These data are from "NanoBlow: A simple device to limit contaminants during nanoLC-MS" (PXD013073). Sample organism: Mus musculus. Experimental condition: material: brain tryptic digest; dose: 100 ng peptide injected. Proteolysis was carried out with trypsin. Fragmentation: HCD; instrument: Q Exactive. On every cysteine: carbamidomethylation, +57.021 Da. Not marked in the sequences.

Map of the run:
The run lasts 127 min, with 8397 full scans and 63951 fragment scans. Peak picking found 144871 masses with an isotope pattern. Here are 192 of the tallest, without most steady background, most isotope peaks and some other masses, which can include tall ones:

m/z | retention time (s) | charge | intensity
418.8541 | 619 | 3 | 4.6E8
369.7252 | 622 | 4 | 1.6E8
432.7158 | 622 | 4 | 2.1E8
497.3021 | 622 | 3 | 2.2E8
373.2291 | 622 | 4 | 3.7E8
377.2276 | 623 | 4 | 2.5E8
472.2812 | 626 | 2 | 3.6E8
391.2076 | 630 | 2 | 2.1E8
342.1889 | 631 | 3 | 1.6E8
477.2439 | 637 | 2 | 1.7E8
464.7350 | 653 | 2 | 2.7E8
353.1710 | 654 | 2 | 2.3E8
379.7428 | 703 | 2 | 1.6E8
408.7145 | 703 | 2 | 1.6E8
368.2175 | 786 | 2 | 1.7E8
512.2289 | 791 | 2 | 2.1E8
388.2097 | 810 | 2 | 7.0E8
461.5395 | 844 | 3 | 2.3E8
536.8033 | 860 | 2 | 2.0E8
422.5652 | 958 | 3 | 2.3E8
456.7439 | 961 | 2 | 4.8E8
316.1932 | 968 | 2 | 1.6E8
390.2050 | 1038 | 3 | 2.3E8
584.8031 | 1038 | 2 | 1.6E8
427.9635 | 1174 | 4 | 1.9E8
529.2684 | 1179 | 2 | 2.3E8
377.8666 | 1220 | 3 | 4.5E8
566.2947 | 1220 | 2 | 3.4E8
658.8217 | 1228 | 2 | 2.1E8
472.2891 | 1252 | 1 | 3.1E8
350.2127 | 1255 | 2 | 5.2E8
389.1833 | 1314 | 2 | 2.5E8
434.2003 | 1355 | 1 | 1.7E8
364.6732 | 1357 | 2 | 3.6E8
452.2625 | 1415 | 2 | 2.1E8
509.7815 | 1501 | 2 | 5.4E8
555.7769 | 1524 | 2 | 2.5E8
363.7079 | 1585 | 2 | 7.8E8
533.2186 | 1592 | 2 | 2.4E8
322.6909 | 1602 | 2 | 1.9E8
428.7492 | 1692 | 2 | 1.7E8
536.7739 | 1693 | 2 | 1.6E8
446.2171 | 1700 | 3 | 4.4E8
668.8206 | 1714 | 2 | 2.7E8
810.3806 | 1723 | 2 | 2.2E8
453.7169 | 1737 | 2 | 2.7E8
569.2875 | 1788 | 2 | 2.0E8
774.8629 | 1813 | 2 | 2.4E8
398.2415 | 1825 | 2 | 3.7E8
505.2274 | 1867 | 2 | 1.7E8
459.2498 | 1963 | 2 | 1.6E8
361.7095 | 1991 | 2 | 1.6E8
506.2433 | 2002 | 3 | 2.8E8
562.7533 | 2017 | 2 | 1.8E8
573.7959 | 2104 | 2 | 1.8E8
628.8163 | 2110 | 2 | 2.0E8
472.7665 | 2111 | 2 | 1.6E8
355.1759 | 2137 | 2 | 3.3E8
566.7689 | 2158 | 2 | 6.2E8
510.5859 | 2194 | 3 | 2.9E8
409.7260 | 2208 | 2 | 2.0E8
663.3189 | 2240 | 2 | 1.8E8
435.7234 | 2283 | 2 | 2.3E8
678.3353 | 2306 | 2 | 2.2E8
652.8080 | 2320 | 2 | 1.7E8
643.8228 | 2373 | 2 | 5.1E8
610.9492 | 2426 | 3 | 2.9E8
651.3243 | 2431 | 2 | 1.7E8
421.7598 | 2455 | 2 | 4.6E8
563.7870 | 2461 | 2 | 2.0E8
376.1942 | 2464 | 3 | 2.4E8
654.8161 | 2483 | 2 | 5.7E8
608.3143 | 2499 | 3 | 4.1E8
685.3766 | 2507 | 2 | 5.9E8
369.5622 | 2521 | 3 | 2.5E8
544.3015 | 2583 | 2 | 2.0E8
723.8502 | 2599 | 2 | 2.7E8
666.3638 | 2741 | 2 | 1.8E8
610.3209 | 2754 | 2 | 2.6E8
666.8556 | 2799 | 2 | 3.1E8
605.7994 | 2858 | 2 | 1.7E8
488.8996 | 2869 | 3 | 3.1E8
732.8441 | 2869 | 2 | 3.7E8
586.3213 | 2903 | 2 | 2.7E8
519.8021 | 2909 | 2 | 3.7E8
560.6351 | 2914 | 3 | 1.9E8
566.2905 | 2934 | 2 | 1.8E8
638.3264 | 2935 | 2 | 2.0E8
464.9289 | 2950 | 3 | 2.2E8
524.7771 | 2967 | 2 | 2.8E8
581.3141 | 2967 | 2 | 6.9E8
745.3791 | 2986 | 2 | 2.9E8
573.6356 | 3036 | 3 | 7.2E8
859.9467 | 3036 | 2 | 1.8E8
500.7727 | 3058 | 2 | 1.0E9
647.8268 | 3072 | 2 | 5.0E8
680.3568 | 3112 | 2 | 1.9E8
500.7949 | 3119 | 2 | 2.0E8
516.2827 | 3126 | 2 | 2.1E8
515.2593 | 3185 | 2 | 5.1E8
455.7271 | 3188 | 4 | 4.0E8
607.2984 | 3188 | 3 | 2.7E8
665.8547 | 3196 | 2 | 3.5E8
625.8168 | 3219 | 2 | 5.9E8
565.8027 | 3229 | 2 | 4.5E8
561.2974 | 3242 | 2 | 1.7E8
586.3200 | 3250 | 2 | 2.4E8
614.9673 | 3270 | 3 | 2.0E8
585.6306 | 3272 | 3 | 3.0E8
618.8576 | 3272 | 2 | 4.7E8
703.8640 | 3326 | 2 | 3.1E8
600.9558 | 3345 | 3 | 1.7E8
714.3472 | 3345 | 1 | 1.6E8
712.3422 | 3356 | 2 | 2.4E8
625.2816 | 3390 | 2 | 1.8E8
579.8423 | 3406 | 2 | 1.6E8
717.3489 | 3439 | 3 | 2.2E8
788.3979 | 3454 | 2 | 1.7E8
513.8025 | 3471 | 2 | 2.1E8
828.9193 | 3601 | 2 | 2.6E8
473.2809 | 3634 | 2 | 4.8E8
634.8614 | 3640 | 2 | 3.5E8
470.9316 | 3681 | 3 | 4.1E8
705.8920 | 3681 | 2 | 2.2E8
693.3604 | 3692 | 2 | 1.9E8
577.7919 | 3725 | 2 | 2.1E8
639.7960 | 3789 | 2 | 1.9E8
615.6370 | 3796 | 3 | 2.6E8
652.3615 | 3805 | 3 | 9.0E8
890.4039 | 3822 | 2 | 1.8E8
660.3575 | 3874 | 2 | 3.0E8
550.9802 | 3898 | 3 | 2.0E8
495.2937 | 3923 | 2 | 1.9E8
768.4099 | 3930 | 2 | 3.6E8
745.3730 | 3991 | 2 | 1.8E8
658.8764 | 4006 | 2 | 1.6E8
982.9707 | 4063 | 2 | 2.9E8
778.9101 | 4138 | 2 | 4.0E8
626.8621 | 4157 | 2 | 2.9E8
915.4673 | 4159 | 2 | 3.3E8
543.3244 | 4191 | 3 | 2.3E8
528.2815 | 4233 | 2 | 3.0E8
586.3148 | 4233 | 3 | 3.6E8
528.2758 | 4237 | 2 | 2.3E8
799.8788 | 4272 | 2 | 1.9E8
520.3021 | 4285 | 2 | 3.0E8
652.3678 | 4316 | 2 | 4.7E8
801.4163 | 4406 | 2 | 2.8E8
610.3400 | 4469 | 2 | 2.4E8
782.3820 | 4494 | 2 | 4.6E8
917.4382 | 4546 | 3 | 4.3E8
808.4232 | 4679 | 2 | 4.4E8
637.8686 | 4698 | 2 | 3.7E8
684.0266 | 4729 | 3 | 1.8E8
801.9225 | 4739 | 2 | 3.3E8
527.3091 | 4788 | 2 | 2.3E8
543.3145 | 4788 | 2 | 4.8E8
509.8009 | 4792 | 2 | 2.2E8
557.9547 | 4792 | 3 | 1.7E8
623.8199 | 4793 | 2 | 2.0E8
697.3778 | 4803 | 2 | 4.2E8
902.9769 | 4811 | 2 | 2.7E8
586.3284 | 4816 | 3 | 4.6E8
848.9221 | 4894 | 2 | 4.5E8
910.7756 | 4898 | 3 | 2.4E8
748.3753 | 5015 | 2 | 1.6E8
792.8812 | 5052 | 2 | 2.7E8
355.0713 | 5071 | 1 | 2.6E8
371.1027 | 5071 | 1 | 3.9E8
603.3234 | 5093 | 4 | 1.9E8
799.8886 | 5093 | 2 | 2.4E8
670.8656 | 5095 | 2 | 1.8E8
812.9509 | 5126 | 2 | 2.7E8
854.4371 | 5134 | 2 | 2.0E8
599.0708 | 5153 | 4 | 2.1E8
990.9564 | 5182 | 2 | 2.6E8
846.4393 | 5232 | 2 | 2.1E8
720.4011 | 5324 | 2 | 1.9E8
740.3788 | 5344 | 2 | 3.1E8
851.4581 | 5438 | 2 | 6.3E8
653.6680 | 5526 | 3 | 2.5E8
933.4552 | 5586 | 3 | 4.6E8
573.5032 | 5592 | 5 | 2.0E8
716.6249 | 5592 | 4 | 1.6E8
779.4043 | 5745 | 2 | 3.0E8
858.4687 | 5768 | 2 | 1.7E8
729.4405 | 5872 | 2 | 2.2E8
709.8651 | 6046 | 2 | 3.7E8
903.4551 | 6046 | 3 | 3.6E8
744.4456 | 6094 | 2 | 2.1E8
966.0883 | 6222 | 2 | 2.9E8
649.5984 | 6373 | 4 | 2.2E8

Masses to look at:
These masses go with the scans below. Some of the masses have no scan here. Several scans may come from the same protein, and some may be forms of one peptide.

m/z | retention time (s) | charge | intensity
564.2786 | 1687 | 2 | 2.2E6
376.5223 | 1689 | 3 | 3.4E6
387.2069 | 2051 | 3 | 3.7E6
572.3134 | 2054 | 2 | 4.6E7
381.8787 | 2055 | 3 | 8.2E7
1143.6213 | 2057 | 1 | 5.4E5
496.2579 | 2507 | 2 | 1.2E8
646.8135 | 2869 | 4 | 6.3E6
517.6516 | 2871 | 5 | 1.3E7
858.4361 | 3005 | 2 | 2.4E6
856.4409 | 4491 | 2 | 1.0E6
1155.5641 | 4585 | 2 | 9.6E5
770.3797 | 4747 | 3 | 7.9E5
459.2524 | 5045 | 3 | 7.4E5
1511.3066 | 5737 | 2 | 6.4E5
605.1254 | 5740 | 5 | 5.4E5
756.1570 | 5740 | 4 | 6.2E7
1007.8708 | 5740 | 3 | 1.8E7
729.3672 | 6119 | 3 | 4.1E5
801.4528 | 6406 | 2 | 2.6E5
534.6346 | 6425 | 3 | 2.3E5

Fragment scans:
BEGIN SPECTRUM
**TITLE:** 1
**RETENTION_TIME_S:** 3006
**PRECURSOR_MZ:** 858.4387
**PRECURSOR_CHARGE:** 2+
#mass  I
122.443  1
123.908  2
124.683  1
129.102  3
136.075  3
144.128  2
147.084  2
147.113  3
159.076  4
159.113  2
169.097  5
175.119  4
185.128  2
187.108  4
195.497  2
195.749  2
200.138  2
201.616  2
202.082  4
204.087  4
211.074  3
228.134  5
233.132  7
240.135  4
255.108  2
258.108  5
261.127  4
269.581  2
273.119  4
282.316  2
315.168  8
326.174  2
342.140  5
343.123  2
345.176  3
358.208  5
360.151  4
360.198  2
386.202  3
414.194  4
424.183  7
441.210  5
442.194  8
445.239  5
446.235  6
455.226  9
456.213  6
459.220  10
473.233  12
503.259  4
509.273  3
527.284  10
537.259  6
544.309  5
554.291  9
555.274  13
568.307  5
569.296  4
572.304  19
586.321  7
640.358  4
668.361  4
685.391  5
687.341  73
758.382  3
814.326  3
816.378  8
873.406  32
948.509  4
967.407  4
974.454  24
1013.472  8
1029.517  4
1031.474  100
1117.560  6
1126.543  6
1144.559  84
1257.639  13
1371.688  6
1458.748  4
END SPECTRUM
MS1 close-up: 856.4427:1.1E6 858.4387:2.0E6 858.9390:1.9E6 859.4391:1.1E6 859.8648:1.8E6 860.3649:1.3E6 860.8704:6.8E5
Matched peaks:
  159.076 SA internal
  159.113 a2
  169.097 b2-H2O
  175.119 y1
  187.108 b2
  200.138 NI-CO internal
  202.082 SN internal
  228.134 NI internal
  240.135 b3-H2O
  255.108 ASN-H2O internal
  273.119 ASN internal
  315.168 SNI internal
  345.176 b4
  360.151 SASN internal
  386.202 ASNI internal
  441.210 b5-H2O
  442.194 b5-NH3
  446.235 y4
  459.220 b5
  503.259 y5
  544.309 a6
  554.291 b6-H2O
  555.274 b6-NH3
  572.304 b6
  668.361 b7-NH3
  685.391 b7
  687.341 y7
  816.378 y8
  873.406 y9
  974.454 y10
  1013.472 y11-H2O
  1029.517 b11
  1031.474 y11
  1126.543 y12-H2O
  1144.559 y12
  1257.639 y13
  1371.688 y14
Best match: VSASNILGTGEPSGPSSR (99%)

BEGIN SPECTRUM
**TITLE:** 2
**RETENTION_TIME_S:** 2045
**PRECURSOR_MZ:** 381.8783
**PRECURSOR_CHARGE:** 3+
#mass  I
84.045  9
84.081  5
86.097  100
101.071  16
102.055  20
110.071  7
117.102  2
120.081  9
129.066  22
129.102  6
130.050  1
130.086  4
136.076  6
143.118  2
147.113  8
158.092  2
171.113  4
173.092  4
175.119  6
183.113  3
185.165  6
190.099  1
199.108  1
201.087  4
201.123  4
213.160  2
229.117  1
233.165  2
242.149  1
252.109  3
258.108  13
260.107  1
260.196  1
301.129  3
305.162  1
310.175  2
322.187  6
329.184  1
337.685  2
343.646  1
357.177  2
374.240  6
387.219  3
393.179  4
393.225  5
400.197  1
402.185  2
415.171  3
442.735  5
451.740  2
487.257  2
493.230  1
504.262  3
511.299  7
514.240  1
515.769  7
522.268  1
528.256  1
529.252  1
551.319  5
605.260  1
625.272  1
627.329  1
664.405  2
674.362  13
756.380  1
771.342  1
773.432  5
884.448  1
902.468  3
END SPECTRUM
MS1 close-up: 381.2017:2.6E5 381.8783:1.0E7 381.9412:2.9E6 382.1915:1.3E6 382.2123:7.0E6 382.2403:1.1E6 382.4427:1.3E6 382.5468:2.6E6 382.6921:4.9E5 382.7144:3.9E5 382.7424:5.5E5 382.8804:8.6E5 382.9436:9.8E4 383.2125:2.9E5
Matched peaks:
  84.045 imm. E-H2O
  84.081 imm. K-NH3
  86.097 imm. L/I
  101.071 GA-CO internal
  102.055 imm. E
  110.071 imm. H
  129.066 GA internal
  129.102 y1-H2O
  130.086 y1-NH3
  136.076 imm. Y
  143.118 a2
  147.113 y1
  171.113 b2
  173.092 AE-CO internal
  201.087 AE internal
  201.123 EV-CO internal
  229.117 EV internal
  242.149 b3
  252.109 HN internal
  258.108 GAE internal
  260.196 y2
  301.129 YH internal
  337.685 y5²⁺
  357.177 GAEV internal
  374.240 y3
  387.219 y6²⁺
  400.197 VYH internal
  415.171 YHN internal
  442.735 y7-H2O²⁺
  451.740 y7²⁺
  487.257 y8²⁺
  511.299 y4
  514.240 VYHN internal
  515.769 y9²⁺
  528.256 YHNL internal
  674.362 y5
  773.432 y6
  902.468 y7
Best match: IGAEVYHNLK (99%)

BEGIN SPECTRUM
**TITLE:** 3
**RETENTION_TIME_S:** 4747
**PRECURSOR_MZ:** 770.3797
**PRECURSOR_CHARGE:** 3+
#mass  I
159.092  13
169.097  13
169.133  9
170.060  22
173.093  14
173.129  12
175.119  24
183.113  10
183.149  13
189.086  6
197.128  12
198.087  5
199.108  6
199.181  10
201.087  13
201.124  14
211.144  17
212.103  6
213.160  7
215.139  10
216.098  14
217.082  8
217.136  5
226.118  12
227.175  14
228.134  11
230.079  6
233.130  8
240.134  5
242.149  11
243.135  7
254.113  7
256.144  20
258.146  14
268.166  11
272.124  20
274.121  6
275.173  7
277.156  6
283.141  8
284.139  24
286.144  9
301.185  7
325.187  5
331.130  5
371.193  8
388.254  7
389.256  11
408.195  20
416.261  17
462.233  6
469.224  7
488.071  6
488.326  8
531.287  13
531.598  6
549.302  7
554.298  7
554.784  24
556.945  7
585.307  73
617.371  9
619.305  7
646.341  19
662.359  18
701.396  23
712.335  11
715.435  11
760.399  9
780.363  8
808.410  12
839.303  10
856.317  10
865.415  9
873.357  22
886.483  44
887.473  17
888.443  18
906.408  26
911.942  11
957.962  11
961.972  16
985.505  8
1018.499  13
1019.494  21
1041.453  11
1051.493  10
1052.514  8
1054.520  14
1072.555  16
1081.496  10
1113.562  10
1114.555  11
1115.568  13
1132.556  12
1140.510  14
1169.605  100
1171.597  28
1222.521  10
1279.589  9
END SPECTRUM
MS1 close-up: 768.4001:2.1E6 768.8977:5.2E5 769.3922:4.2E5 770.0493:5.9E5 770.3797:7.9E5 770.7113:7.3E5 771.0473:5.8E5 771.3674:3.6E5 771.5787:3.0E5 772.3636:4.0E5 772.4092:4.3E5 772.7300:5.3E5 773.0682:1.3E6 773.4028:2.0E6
Matched peaks:
  159.092 imm. W
  175.119 y1
  268.166 PAV internal
  283.141 ANP internal
  416.261 y3
  531.287 y4
  585.307 y10²⁺
  701.396 y6
  856.317 b9-NH3
  873.357 b9
  886.483 y8
  1041.453 b11
  1072.555 y9
  1140.510 b12
  1169.605 y10
Best match: GNAGDCLANPAVPWGQGIDIQR (90%)

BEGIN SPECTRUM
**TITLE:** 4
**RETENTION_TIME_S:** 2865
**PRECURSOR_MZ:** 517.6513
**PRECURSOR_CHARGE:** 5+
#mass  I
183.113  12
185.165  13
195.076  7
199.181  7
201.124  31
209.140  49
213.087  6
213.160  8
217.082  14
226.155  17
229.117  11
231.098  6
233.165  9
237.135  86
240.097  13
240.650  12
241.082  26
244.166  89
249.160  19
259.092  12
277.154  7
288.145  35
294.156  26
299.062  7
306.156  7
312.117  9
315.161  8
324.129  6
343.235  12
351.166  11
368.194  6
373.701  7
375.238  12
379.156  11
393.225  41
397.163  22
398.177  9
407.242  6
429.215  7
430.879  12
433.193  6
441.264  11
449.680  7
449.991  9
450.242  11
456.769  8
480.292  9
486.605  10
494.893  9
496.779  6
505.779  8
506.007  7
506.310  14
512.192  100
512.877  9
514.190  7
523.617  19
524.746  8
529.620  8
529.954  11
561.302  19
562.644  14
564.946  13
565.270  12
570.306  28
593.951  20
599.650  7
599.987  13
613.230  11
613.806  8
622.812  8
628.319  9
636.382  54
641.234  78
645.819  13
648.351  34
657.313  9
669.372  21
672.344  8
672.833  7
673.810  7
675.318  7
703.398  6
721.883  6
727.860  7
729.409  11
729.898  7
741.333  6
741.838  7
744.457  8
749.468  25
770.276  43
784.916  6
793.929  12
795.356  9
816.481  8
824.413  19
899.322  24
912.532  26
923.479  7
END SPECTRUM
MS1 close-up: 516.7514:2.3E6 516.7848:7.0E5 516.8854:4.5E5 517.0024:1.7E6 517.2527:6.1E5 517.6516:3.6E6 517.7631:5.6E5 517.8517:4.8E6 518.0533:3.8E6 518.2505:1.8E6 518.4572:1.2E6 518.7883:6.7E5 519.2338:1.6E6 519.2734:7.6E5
Matched peaks:
  201.124 EV-CO internal
  209.140 a2
  226.155 y2-H2O
  229.117 EV internal
  231.098 EE-CO internal
  237.135 b2
  240.650 y4²⁺
  241.082 EE-H2O internal
  244.166 y2
  249.160 IY-CO internal
  259.092 EE internal
  277.154 IY internal
  294.156 GVH internal
  312.117 b5-H2O²⁺
  324.129 EGH internal
  343.235 y3
  375.238 y7²⁺
  379.156 b3-H2O
  393.225 GVHV internal
  397.163 b3
  407.242 IGVH internal
  433.193 GHHT internal
  456.769 y8²⁺
  480.292 y4
  486.605 y13³⁺
  512.192 b4
  529.620 y14³⁺
  529.954 y14³⁺+i
  562.644 y15³⁺
  636.382 y6
  641.234 b5
  729.409 y13²⁺
  749.468 y7
  770.276 b6
  784.916 y14-H2O²⁺
  793.929 y14²⁺
  899.322 b7
  912.532 y8
Best match: HVCDEEEVEGHHTIYIGVHVPK (99%)

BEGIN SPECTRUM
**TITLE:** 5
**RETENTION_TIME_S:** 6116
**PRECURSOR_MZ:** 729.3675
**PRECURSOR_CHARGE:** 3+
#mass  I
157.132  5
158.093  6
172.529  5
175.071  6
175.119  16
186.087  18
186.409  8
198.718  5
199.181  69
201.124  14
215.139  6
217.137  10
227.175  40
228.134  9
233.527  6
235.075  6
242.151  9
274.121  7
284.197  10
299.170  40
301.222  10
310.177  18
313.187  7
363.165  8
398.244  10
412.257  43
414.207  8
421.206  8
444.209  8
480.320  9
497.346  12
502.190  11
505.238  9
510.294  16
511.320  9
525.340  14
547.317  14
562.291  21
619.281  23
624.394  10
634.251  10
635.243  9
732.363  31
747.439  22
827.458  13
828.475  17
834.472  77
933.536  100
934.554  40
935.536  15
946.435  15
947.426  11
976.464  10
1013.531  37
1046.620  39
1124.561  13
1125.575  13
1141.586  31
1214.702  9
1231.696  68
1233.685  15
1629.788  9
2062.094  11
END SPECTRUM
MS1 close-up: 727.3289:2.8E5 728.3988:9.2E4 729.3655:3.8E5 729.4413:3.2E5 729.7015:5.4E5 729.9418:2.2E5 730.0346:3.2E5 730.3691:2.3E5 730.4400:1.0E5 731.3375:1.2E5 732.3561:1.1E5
Matched peaks:
  175.071 b2
  310.177 y2
  510.294 y4
  562.291 y10-H2O²⁺
  634.251 b6
  827.458 y7
  946.435 b9
  1013.531 y9
  1124.561 y10-NH3
  1141.586 y10
Best match: SSADCLIQAVQGEGFLSLYK (90%)
Probable co-eluting peptide: LIGQIVSSITASLR [z=2] - y1 175.119, b2 227.175, b3 284.197, b4 412.257, b5 525.340, y5 547.317, y7 747.439, y8 834.472, y9 933.536, y10 1046.620, y12 1231.696

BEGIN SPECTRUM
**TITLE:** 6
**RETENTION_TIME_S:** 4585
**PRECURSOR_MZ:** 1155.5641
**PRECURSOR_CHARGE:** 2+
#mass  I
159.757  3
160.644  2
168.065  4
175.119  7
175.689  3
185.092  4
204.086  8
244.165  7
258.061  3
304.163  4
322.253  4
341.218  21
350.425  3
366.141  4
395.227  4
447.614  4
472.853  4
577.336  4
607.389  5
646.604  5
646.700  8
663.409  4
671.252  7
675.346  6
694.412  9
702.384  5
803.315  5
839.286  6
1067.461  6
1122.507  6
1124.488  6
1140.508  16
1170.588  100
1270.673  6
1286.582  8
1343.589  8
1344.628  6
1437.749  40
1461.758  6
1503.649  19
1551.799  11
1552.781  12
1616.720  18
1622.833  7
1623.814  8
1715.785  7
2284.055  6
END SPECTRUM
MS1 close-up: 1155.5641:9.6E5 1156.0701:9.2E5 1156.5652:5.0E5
Matched peaks:
  175.119 y1
  304.163 y2
  671.252 b7-NH3
  702.384 y6
  1122.507 b12-H2O
  1140.508 b12
  1170.588 y10
  1437.749 y13
  1551.799 y14
  1622.833 y15
Best match: GNAGDCLANPAVPWGQGVEIER (90%)

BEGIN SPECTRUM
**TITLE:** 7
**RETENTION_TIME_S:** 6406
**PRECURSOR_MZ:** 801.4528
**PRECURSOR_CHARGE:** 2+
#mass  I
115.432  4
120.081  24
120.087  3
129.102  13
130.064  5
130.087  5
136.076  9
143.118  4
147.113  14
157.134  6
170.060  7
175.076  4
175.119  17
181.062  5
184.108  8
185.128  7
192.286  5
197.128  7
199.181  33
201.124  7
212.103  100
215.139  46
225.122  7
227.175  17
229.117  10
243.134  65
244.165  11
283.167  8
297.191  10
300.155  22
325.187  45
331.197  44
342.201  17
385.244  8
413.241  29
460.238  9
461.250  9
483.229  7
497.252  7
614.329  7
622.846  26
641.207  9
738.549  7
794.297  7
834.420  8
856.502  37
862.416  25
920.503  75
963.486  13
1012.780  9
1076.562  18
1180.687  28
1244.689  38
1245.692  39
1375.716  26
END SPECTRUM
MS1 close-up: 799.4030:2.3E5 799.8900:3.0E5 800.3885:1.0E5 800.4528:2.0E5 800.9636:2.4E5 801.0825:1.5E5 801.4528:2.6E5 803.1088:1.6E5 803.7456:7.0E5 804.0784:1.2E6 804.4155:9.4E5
Matched peaks:
  120.081 imm. F
  129.102 y1-H2O
  130.087 y1-NH3
  147.113 y1
  199.181 a2
  227.175 b2
  300.155 IDA internal
  331.197 y3
  342.201 b3
  385.244 a4
  413.241 b4
  460.238 y4
  834.420 y7
  963.486 y8
  1076.562 y9
  1375.716 y12
Best match: LIDALIENFLEPSK (99%)

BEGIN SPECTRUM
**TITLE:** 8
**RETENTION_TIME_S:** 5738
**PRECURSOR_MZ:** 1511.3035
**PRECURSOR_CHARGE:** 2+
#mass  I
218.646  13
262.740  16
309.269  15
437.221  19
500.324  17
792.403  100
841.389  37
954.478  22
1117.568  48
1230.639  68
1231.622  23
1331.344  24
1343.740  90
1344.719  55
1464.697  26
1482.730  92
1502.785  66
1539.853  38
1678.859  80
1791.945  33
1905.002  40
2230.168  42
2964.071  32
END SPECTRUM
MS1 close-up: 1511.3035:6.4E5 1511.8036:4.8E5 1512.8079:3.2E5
Matched peaks:
  437.221 b4
  792.403 b8
  841.389 y9
  954.478 y10
  1117.568 b11
  1230.639 b12
  1343.740 b13
  1482.730 y15
  1502.785 precursor-NH3²⁺
  1539.853 b15
  1678.859 y17
  1791.945 y18
  1905.002 y19
  2230.168 y22
Best match: HIADLAGNPEVILPVPAFNVINGGSHAGNK (90%)

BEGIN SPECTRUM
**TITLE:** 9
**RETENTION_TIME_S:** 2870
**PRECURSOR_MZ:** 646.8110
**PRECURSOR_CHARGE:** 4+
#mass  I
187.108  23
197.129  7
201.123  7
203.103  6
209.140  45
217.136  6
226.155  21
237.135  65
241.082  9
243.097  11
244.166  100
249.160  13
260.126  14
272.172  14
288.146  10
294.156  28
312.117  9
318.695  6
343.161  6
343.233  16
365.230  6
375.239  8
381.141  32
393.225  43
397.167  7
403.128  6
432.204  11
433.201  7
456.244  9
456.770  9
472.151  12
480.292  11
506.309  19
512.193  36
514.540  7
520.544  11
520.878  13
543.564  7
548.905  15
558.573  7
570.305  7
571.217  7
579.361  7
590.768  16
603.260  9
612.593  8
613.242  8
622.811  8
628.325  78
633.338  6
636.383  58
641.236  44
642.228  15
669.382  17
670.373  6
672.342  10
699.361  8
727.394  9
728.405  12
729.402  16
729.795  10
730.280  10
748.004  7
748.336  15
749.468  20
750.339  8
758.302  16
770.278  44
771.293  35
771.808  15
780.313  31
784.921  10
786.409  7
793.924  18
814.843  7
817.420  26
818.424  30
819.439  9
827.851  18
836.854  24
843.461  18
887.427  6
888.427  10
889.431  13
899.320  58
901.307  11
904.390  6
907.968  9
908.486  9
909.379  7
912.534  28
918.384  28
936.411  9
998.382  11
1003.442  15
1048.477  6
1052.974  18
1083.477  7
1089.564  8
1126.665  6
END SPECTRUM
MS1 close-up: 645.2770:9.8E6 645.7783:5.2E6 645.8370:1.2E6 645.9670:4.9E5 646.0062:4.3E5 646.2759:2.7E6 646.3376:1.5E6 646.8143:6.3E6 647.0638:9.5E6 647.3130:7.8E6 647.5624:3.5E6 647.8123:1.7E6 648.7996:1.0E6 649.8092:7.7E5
Same neutral mass as scan 4, in a different charge state and at about the same time. Recurring here: that scan's y4, y6, y7, y7²⁺, y8, y8²⁺, y13²⁺ and y14²⁺.
Matched peaks:
  197.129 VP internal
  209.140 a2
  226.155 y2-H2O
  237.135 b2
  244.166 y2
  294.156 GVH internal
  312.117 b5-H2O²⁺
  318.695 y6²⁺
  343.233 y3
  375.239 y7²⁺
  393.225 GVHV internal
  397.167 b3
  456.770 y8²⁺
  480.292 y4
  512.193 b4
  520.544 b13³⁺
  520.878 b13³⁺+i
  579.361 y5
  612.593 b15³⁺
  613.242 a5
  636.383 y6
  641.236 b5
  729.402 y13²⁺
  729.795 b12²⁺
  748.004 b19³⁺
  748.336 b19³⁺+i
  749.468 y7
  770.278 b6
  780.313 b13²⁺
  784.921 y14-H2O²⁺
  793.924 y14²⁺
  827.851 b14-H2O²⁺
  836.854 b14²⁺
  843.461 y15²⁺
  899.320 b7
  909.379 b15-H2O²⁺
  912.534 y8
  918.384 b15²⁺
  998.382 b8
  1003.442 b17²⁺
  1052.974 b18²⁺
  1126.665 y10
Best match: HVCDEEEVEGHHTIYIGVHVPK (99%)

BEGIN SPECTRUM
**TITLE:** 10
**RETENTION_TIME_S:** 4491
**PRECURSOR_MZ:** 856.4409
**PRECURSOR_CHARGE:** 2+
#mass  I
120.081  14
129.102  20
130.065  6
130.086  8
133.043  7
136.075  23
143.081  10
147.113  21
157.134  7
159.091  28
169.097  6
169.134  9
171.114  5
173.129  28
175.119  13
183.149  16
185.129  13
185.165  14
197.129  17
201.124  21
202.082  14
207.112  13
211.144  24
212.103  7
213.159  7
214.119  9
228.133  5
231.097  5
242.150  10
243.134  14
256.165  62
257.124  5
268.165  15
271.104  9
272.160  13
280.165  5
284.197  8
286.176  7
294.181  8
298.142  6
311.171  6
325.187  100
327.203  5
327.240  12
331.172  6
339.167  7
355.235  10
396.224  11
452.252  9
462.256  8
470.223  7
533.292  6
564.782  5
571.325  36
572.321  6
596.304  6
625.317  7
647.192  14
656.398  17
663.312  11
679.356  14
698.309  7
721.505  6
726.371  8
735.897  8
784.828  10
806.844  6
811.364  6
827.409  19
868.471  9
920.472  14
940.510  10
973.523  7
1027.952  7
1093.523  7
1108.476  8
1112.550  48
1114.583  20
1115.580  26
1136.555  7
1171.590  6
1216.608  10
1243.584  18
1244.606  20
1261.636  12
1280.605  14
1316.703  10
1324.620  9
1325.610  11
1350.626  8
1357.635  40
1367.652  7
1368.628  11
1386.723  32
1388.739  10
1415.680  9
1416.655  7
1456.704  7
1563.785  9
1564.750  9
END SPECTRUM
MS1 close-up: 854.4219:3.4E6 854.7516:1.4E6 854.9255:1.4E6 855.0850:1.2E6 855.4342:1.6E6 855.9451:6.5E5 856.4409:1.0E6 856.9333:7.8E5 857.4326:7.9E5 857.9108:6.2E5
Matched peaks:
  129.102 y1-H2O
  130.086 y1-NH3
  136.075 imm. Y
  143.081 b2
  147.113 y1
  256.165 b3
  284.197 ALV internal
  327.203 LVN internal
  327.240 a4
  355.235 b4
  452.252 b5-NH3
  462.256 y4
  625.317 y5
  726.371 y6
  827.409 y7
  940.510 y8
  1112.550 y10
  1243.584 y11
  1357.635 y12
  1456.704 y13
Best match: AALVNMGDLTTYDTVK (99%)

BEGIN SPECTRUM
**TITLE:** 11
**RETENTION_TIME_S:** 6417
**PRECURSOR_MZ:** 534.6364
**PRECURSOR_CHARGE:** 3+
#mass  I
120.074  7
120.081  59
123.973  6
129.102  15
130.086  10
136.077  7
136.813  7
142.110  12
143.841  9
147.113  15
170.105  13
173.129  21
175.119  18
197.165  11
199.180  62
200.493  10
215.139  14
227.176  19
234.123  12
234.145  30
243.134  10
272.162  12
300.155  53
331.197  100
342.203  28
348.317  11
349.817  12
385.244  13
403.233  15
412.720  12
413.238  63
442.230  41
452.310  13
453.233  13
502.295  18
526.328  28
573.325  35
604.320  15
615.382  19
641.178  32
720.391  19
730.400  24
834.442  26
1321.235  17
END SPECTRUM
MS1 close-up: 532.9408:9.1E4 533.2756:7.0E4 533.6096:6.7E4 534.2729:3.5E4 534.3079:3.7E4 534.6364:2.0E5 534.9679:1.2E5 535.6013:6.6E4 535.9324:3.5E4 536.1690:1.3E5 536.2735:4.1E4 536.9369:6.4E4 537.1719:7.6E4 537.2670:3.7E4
The same neutral mass as scan 7, in a different charge state and at about the same time. The peaks in common include scan 7's b2, b3, b4, y1 and y3.
Matched peaks:
  120.081 imm. F
  129.102 y1-H2O
  130.086 y1-NH3
  147.113 y1
  199.180 a2
  215.139 IE-CO internal
  227.176 b2
  234.145 y2
  243.134 IE internal
  300.155 IDA internal
  331.197 y3
  342.203 b3
  385.244 a4
  413.238 b4
  442.230 y4-H2O
  526.328 b5
  573.325 y5
  720.391 y6
  834.442 y7
Best match: LIDALIENFLEPSK (99%)

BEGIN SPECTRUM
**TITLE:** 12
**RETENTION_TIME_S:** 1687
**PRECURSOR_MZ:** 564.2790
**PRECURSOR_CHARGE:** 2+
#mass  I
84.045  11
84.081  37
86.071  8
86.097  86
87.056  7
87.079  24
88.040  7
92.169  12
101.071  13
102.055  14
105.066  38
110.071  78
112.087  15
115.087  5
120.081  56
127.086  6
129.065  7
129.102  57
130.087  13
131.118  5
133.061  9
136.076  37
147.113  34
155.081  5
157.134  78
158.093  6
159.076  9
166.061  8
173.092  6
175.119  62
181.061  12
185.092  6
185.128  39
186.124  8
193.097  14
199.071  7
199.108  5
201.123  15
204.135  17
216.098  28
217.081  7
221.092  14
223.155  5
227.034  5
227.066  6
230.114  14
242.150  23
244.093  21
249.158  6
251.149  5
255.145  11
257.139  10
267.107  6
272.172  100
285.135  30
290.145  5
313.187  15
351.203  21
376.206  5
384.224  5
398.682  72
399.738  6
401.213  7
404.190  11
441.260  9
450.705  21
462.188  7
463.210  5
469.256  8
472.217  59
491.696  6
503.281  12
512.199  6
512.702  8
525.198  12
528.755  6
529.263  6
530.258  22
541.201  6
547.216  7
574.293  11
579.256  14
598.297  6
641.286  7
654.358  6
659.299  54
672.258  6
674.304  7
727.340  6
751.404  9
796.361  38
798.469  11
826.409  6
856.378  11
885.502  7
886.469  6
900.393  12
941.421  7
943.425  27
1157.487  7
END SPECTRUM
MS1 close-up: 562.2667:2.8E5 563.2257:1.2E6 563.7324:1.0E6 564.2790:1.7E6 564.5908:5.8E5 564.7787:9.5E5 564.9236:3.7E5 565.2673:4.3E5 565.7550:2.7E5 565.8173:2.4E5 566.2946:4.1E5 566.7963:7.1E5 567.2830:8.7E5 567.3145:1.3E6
Matched peaks:
  84.045 imm. E-H2O
  86.097 imm. L/I
  102.055 imm. E
  110.071 imm. H
  112.087 imm. R-NH3
  120.081 imm. F
  157.134 a2
  158.093 y1-NH3
  175.119 y1
  185.128 b2
  255.145 y2-NH3
  257.139 FH-CO internal
  267.107 HE internal
  272.172 y2
  285.135 FH internal
  398.682 y6²⁺
  401.213 y3
  441.260 a4
  463.210 y7-H2O²⁺
  469.256 b4
  472.217 y7²⁺
  528.755 y8²⁺
  530.258 y4
  598.297 b5
  641.286 y5-H2O
  659.299 y5
  727.340 b6
  796.361 y6
  856.378 b7
  943.425 y7
Best match: AIFHEEEPR (99%)

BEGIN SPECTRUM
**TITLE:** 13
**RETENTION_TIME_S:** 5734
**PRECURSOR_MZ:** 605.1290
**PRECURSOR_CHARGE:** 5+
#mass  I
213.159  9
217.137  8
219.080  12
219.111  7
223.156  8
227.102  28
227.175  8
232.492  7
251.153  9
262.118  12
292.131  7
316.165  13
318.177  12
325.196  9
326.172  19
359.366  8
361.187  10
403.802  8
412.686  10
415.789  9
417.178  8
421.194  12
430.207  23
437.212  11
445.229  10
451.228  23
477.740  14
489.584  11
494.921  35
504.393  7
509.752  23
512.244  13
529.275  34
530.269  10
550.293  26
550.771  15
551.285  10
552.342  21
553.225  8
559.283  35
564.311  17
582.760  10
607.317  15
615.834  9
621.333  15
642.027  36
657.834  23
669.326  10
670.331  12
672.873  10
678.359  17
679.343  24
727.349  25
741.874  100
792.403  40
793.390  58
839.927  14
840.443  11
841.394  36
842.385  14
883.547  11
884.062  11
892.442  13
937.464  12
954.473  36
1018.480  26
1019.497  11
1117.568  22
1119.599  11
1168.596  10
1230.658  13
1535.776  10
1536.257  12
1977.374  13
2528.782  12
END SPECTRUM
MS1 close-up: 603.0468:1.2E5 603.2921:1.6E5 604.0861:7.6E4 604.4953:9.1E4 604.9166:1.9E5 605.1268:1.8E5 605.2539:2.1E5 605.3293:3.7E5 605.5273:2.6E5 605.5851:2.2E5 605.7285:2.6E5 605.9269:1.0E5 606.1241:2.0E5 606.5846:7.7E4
The same neutral mass as scan 8, in a different charge state and at about the same time. Shared peaks include scan 8's b4, b8, b11, b12, y9 and y10.
Matched peaks:
  213.159 VI internal
  219.111 b4²⁺
  223.156 a2
  227.102 PE internal
  227.175 IL internal
  251.153 b2
  262.118 FN internal
  316.165 PAF internal
  318.177 y3
  326.172 PEV internal
  361.187 FNV internal
  412.686 y9-NH3²⁺
  421.194 y9²⁺
  430.207 PAFN internal
  437.212 b4
  445.229 b9²⁺
  477.740 y10²⁺
  494.921 y15³⁺
  509.752 b10²⁺
  529.275 PAFNV internal
  550.293 b5
  550.771 b11-NH3²⁺
  552.342 PEVIL internal
  559.283 b11²⁺
  607.317 b12-NH3²⁺
  615.834 b12²⁺
  621.333 b6
  657.834 y13²⁺
  670.331 y7
  678.359 b7
  727.349 y8
  741.874 y15²⁺
  792.403 b8
  839.927 y17²⁺
  841.394 y9
  937.464 y10-NH3
  954.473 y10
  1018.480 b10
  1117.568 b11
  1230.658 b12
Best match: HIADLAGNPEVILPVPAFNVINGGSHAGNK (99%)

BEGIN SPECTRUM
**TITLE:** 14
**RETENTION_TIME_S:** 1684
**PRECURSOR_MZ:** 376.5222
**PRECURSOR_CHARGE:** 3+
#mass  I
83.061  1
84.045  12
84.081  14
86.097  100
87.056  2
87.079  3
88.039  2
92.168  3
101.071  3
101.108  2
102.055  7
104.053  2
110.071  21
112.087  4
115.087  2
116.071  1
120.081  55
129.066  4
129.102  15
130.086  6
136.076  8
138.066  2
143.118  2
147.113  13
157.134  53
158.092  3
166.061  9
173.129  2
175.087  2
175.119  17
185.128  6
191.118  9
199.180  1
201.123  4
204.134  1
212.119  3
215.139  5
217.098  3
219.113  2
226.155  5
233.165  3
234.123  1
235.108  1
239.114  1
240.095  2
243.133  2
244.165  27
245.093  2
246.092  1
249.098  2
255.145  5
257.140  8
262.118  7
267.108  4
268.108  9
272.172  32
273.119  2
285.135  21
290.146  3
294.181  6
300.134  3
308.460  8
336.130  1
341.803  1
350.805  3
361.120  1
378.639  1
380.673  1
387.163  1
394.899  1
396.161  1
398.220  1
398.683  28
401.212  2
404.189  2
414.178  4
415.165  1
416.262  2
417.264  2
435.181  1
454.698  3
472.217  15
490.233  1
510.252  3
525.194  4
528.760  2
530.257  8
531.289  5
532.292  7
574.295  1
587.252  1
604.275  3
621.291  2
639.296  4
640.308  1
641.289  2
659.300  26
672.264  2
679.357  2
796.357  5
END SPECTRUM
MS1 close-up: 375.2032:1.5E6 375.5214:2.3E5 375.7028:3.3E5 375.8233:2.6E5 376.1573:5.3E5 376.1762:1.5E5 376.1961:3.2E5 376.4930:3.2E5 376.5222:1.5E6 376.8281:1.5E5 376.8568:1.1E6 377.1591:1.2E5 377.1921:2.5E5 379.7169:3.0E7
The same neutral mass as scan 12, at another charge and at about the same time. Recurring here: that scan's y2, y3, y4, y5, y6, y6²⁺, y7²⁺ and y8²⁺.
Matched peaks:
  84.045 imm. E-H2O
  86.097 imm. L/I
  102.055 imm. E
  110.071 imm. H
  112.087 imm. R-NH3
  120.081 imm. F
  157.134 a2
  158.092 y1-NH3
  175.119 y1
  185.128 b2
  239.114 HE-CO internal
  249.098 HE-H2O internal
  255.145 y2-NH3
  257.140 FH-CO internal
  267.108 HE internal
  272.172 y2
  285.135 FH internal
  398.220 IFH internal
  398.683 y6²⁺
  401.212 y3
  414.178 FHE internal
  472.217 y7²⁺
  525.194 HEEE internal
  528.760 y8²⁺
  530.257 y4
  641.289 y5-H2O
  659.300 y5
  796.357 y6
Best match: AIFHEEEPR (99%)

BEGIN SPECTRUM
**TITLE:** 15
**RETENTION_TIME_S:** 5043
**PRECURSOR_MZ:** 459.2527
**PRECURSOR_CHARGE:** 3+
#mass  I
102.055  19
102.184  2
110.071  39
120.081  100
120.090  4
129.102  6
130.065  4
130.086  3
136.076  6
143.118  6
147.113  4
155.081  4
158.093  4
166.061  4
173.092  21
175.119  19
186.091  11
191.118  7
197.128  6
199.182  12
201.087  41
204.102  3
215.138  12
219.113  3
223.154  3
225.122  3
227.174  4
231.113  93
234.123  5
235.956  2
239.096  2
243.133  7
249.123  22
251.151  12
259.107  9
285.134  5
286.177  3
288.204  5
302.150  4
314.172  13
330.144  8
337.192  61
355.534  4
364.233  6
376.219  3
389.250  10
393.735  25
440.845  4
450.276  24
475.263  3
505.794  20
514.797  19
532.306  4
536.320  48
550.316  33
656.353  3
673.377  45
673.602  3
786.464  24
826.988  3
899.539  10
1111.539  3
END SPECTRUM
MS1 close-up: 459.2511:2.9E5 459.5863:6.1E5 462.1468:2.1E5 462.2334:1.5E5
Matched peaks:
  102.055 a1
  110.071 imm. H
  120.081 imm. F
  158.093 y1-NH3
  173.092 AE-CO internal
  175.119 y1
  191.118 FA-CO internal
  197.128 TL-H2O internal
  199.182 IL-CO internal
  201.087 AE internal
  215.138 TL internal
  219.113 FA internal
  223.154 LH-CO internal
  225.122 EI-H2O internal
  227.174 IL internal
  243.133 EI internal
  249.123 a2
  251.151 LH internal
  259.107 b2-H2O
  285.134 HF internal
  288.204 y2
  314.172 AEI internal
  330.144 b3-H2O
  337.192 y5²⁺
  364.233 ILH internal
  389.250 y3
  393.735 y6²⁺
  450.276 y7²⁺
  505.794 y8-H2O²⁺
  514.797 y8²⁺
  536.320 y4
  550.316 y9²⁺
  656.353 y5-NH3
  673.377 y5
  786.464 y6
  899.539 y7
Best match: EFAEILHFTLR (99%)

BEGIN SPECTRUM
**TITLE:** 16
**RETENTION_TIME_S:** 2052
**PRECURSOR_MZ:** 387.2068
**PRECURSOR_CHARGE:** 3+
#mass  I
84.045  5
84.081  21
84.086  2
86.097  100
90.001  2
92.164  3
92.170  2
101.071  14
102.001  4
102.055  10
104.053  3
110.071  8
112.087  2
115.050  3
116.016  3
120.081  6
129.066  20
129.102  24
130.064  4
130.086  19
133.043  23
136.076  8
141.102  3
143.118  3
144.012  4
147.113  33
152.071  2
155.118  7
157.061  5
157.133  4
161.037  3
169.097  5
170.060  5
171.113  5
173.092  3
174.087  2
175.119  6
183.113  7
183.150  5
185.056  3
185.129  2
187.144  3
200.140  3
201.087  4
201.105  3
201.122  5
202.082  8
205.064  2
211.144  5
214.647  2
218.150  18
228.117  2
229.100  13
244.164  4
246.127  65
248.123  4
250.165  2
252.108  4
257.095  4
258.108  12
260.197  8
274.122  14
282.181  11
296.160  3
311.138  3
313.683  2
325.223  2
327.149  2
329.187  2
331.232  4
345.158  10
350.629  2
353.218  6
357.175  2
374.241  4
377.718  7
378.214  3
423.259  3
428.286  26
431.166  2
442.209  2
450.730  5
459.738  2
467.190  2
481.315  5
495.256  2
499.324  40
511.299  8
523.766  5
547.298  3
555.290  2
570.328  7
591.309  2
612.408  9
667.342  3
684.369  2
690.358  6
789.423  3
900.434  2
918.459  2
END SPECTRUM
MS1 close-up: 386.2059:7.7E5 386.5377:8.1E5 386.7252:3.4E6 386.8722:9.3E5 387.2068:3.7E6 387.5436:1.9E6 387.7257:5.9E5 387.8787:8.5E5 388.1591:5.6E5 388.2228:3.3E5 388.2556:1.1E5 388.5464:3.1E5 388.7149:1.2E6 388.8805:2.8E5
Matched peaks:
  84.045 imm. E-H2O
  84.081 imm. K-NH3
  86.097 imm. L/I
  102.055 imm. E
  110.071 imm. H
  129.102 y1-H2O
  130.086 y1-NH3
  136.076 imm. Y
  143.118 a2
  147.113 y1
  171.113 b2
  258.108 GAE internal
  260.197 y2
  357.175 GAEV internal
  374.241 y3
  431.166 YH[+15.9949]N internal
  450.730 y7-H2O²⁺
  459.738 y7²⁺
  495.256 y8²⁺
  523.766 y9²⁺
  690.358 y5
  789.423 y6
  918.459 y7
Best match: IGAEVYH[+15.9949]NLK (35%)

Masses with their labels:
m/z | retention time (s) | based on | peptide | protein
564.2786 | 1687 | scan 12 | AIFHEEEPR | Ap3d1
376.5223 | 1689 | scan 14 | AIFHEEEPR | Ap3d1
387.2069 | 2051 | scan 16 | IGAEVYH[+15.9949]NLK (only a guess) | Eno1, if the peptide is right
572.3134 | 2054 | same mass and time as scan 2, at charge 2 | IGAEVYHNLK | Eno1
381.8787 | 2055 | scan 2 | IGAEVYHNLK | Eno1
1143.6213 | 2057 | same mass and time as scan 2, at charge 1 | IGAEVYHNLK | Eno1
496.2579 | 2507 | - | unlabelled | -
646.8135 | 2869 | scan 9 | HVCDEEEVEGHHTIYIGVHVPK | Slc4a4
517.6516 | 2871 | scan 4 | HVCDEEEVEGHHTIYIGVHVPK | Slc4a4
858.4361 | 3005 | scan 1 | VSASNILGTGEPSGPSSR | Cntn2
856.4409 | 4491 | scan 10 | AALVNMGDLTTYDTVK | Slc25a27
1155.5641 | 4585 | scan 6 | GNAGDCLANPAVPWGQGVEIER | -
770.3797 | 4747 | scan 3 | GNAGDCLANPAVPWGQGIDIQR | Gria1
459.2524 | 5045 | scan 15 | EFAEILHFTLR | Cyria
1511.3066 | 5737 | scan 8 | HIADLAGNPEVILPVPAFNVINGGSHAGNK | Eno1
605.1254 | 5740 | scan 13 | HIADLAGNPEVILPVPAFNVINGGSHAGNK | Eno1
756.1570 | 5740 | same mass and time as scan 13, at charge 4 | HIADLAGNPEVILPVPAFNVINGGSHAGNK | Eno1
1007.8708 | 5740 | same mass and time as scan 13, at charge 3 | HIADLAGNPEVILPVPAFNVINGGSHAGNK | Eno1
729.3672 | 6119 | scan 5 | SSADCLIQAVQGEGFLSLYK | Slc25a27
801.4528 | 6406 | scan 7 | LIDALIENFLEPSK | Pgm2l1
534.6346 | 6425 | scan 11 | LIDALIENFLEPSK | Pgm2l1

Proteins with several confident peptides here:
- Scans 2, 8 and 13: 2 peptides of Alpha-enolase (Eno1, P17182). These scans cover residues 133-162 and 184-193 of its 434 residues. Scan 16 may belong here too.
- Scans 5 and 10: 2 peptides of Mitochondrial uncoupling protein 4 (Slc25a27, Q9D6D0). These scans cover residues 199-214 and 271-290 of its 322 residues.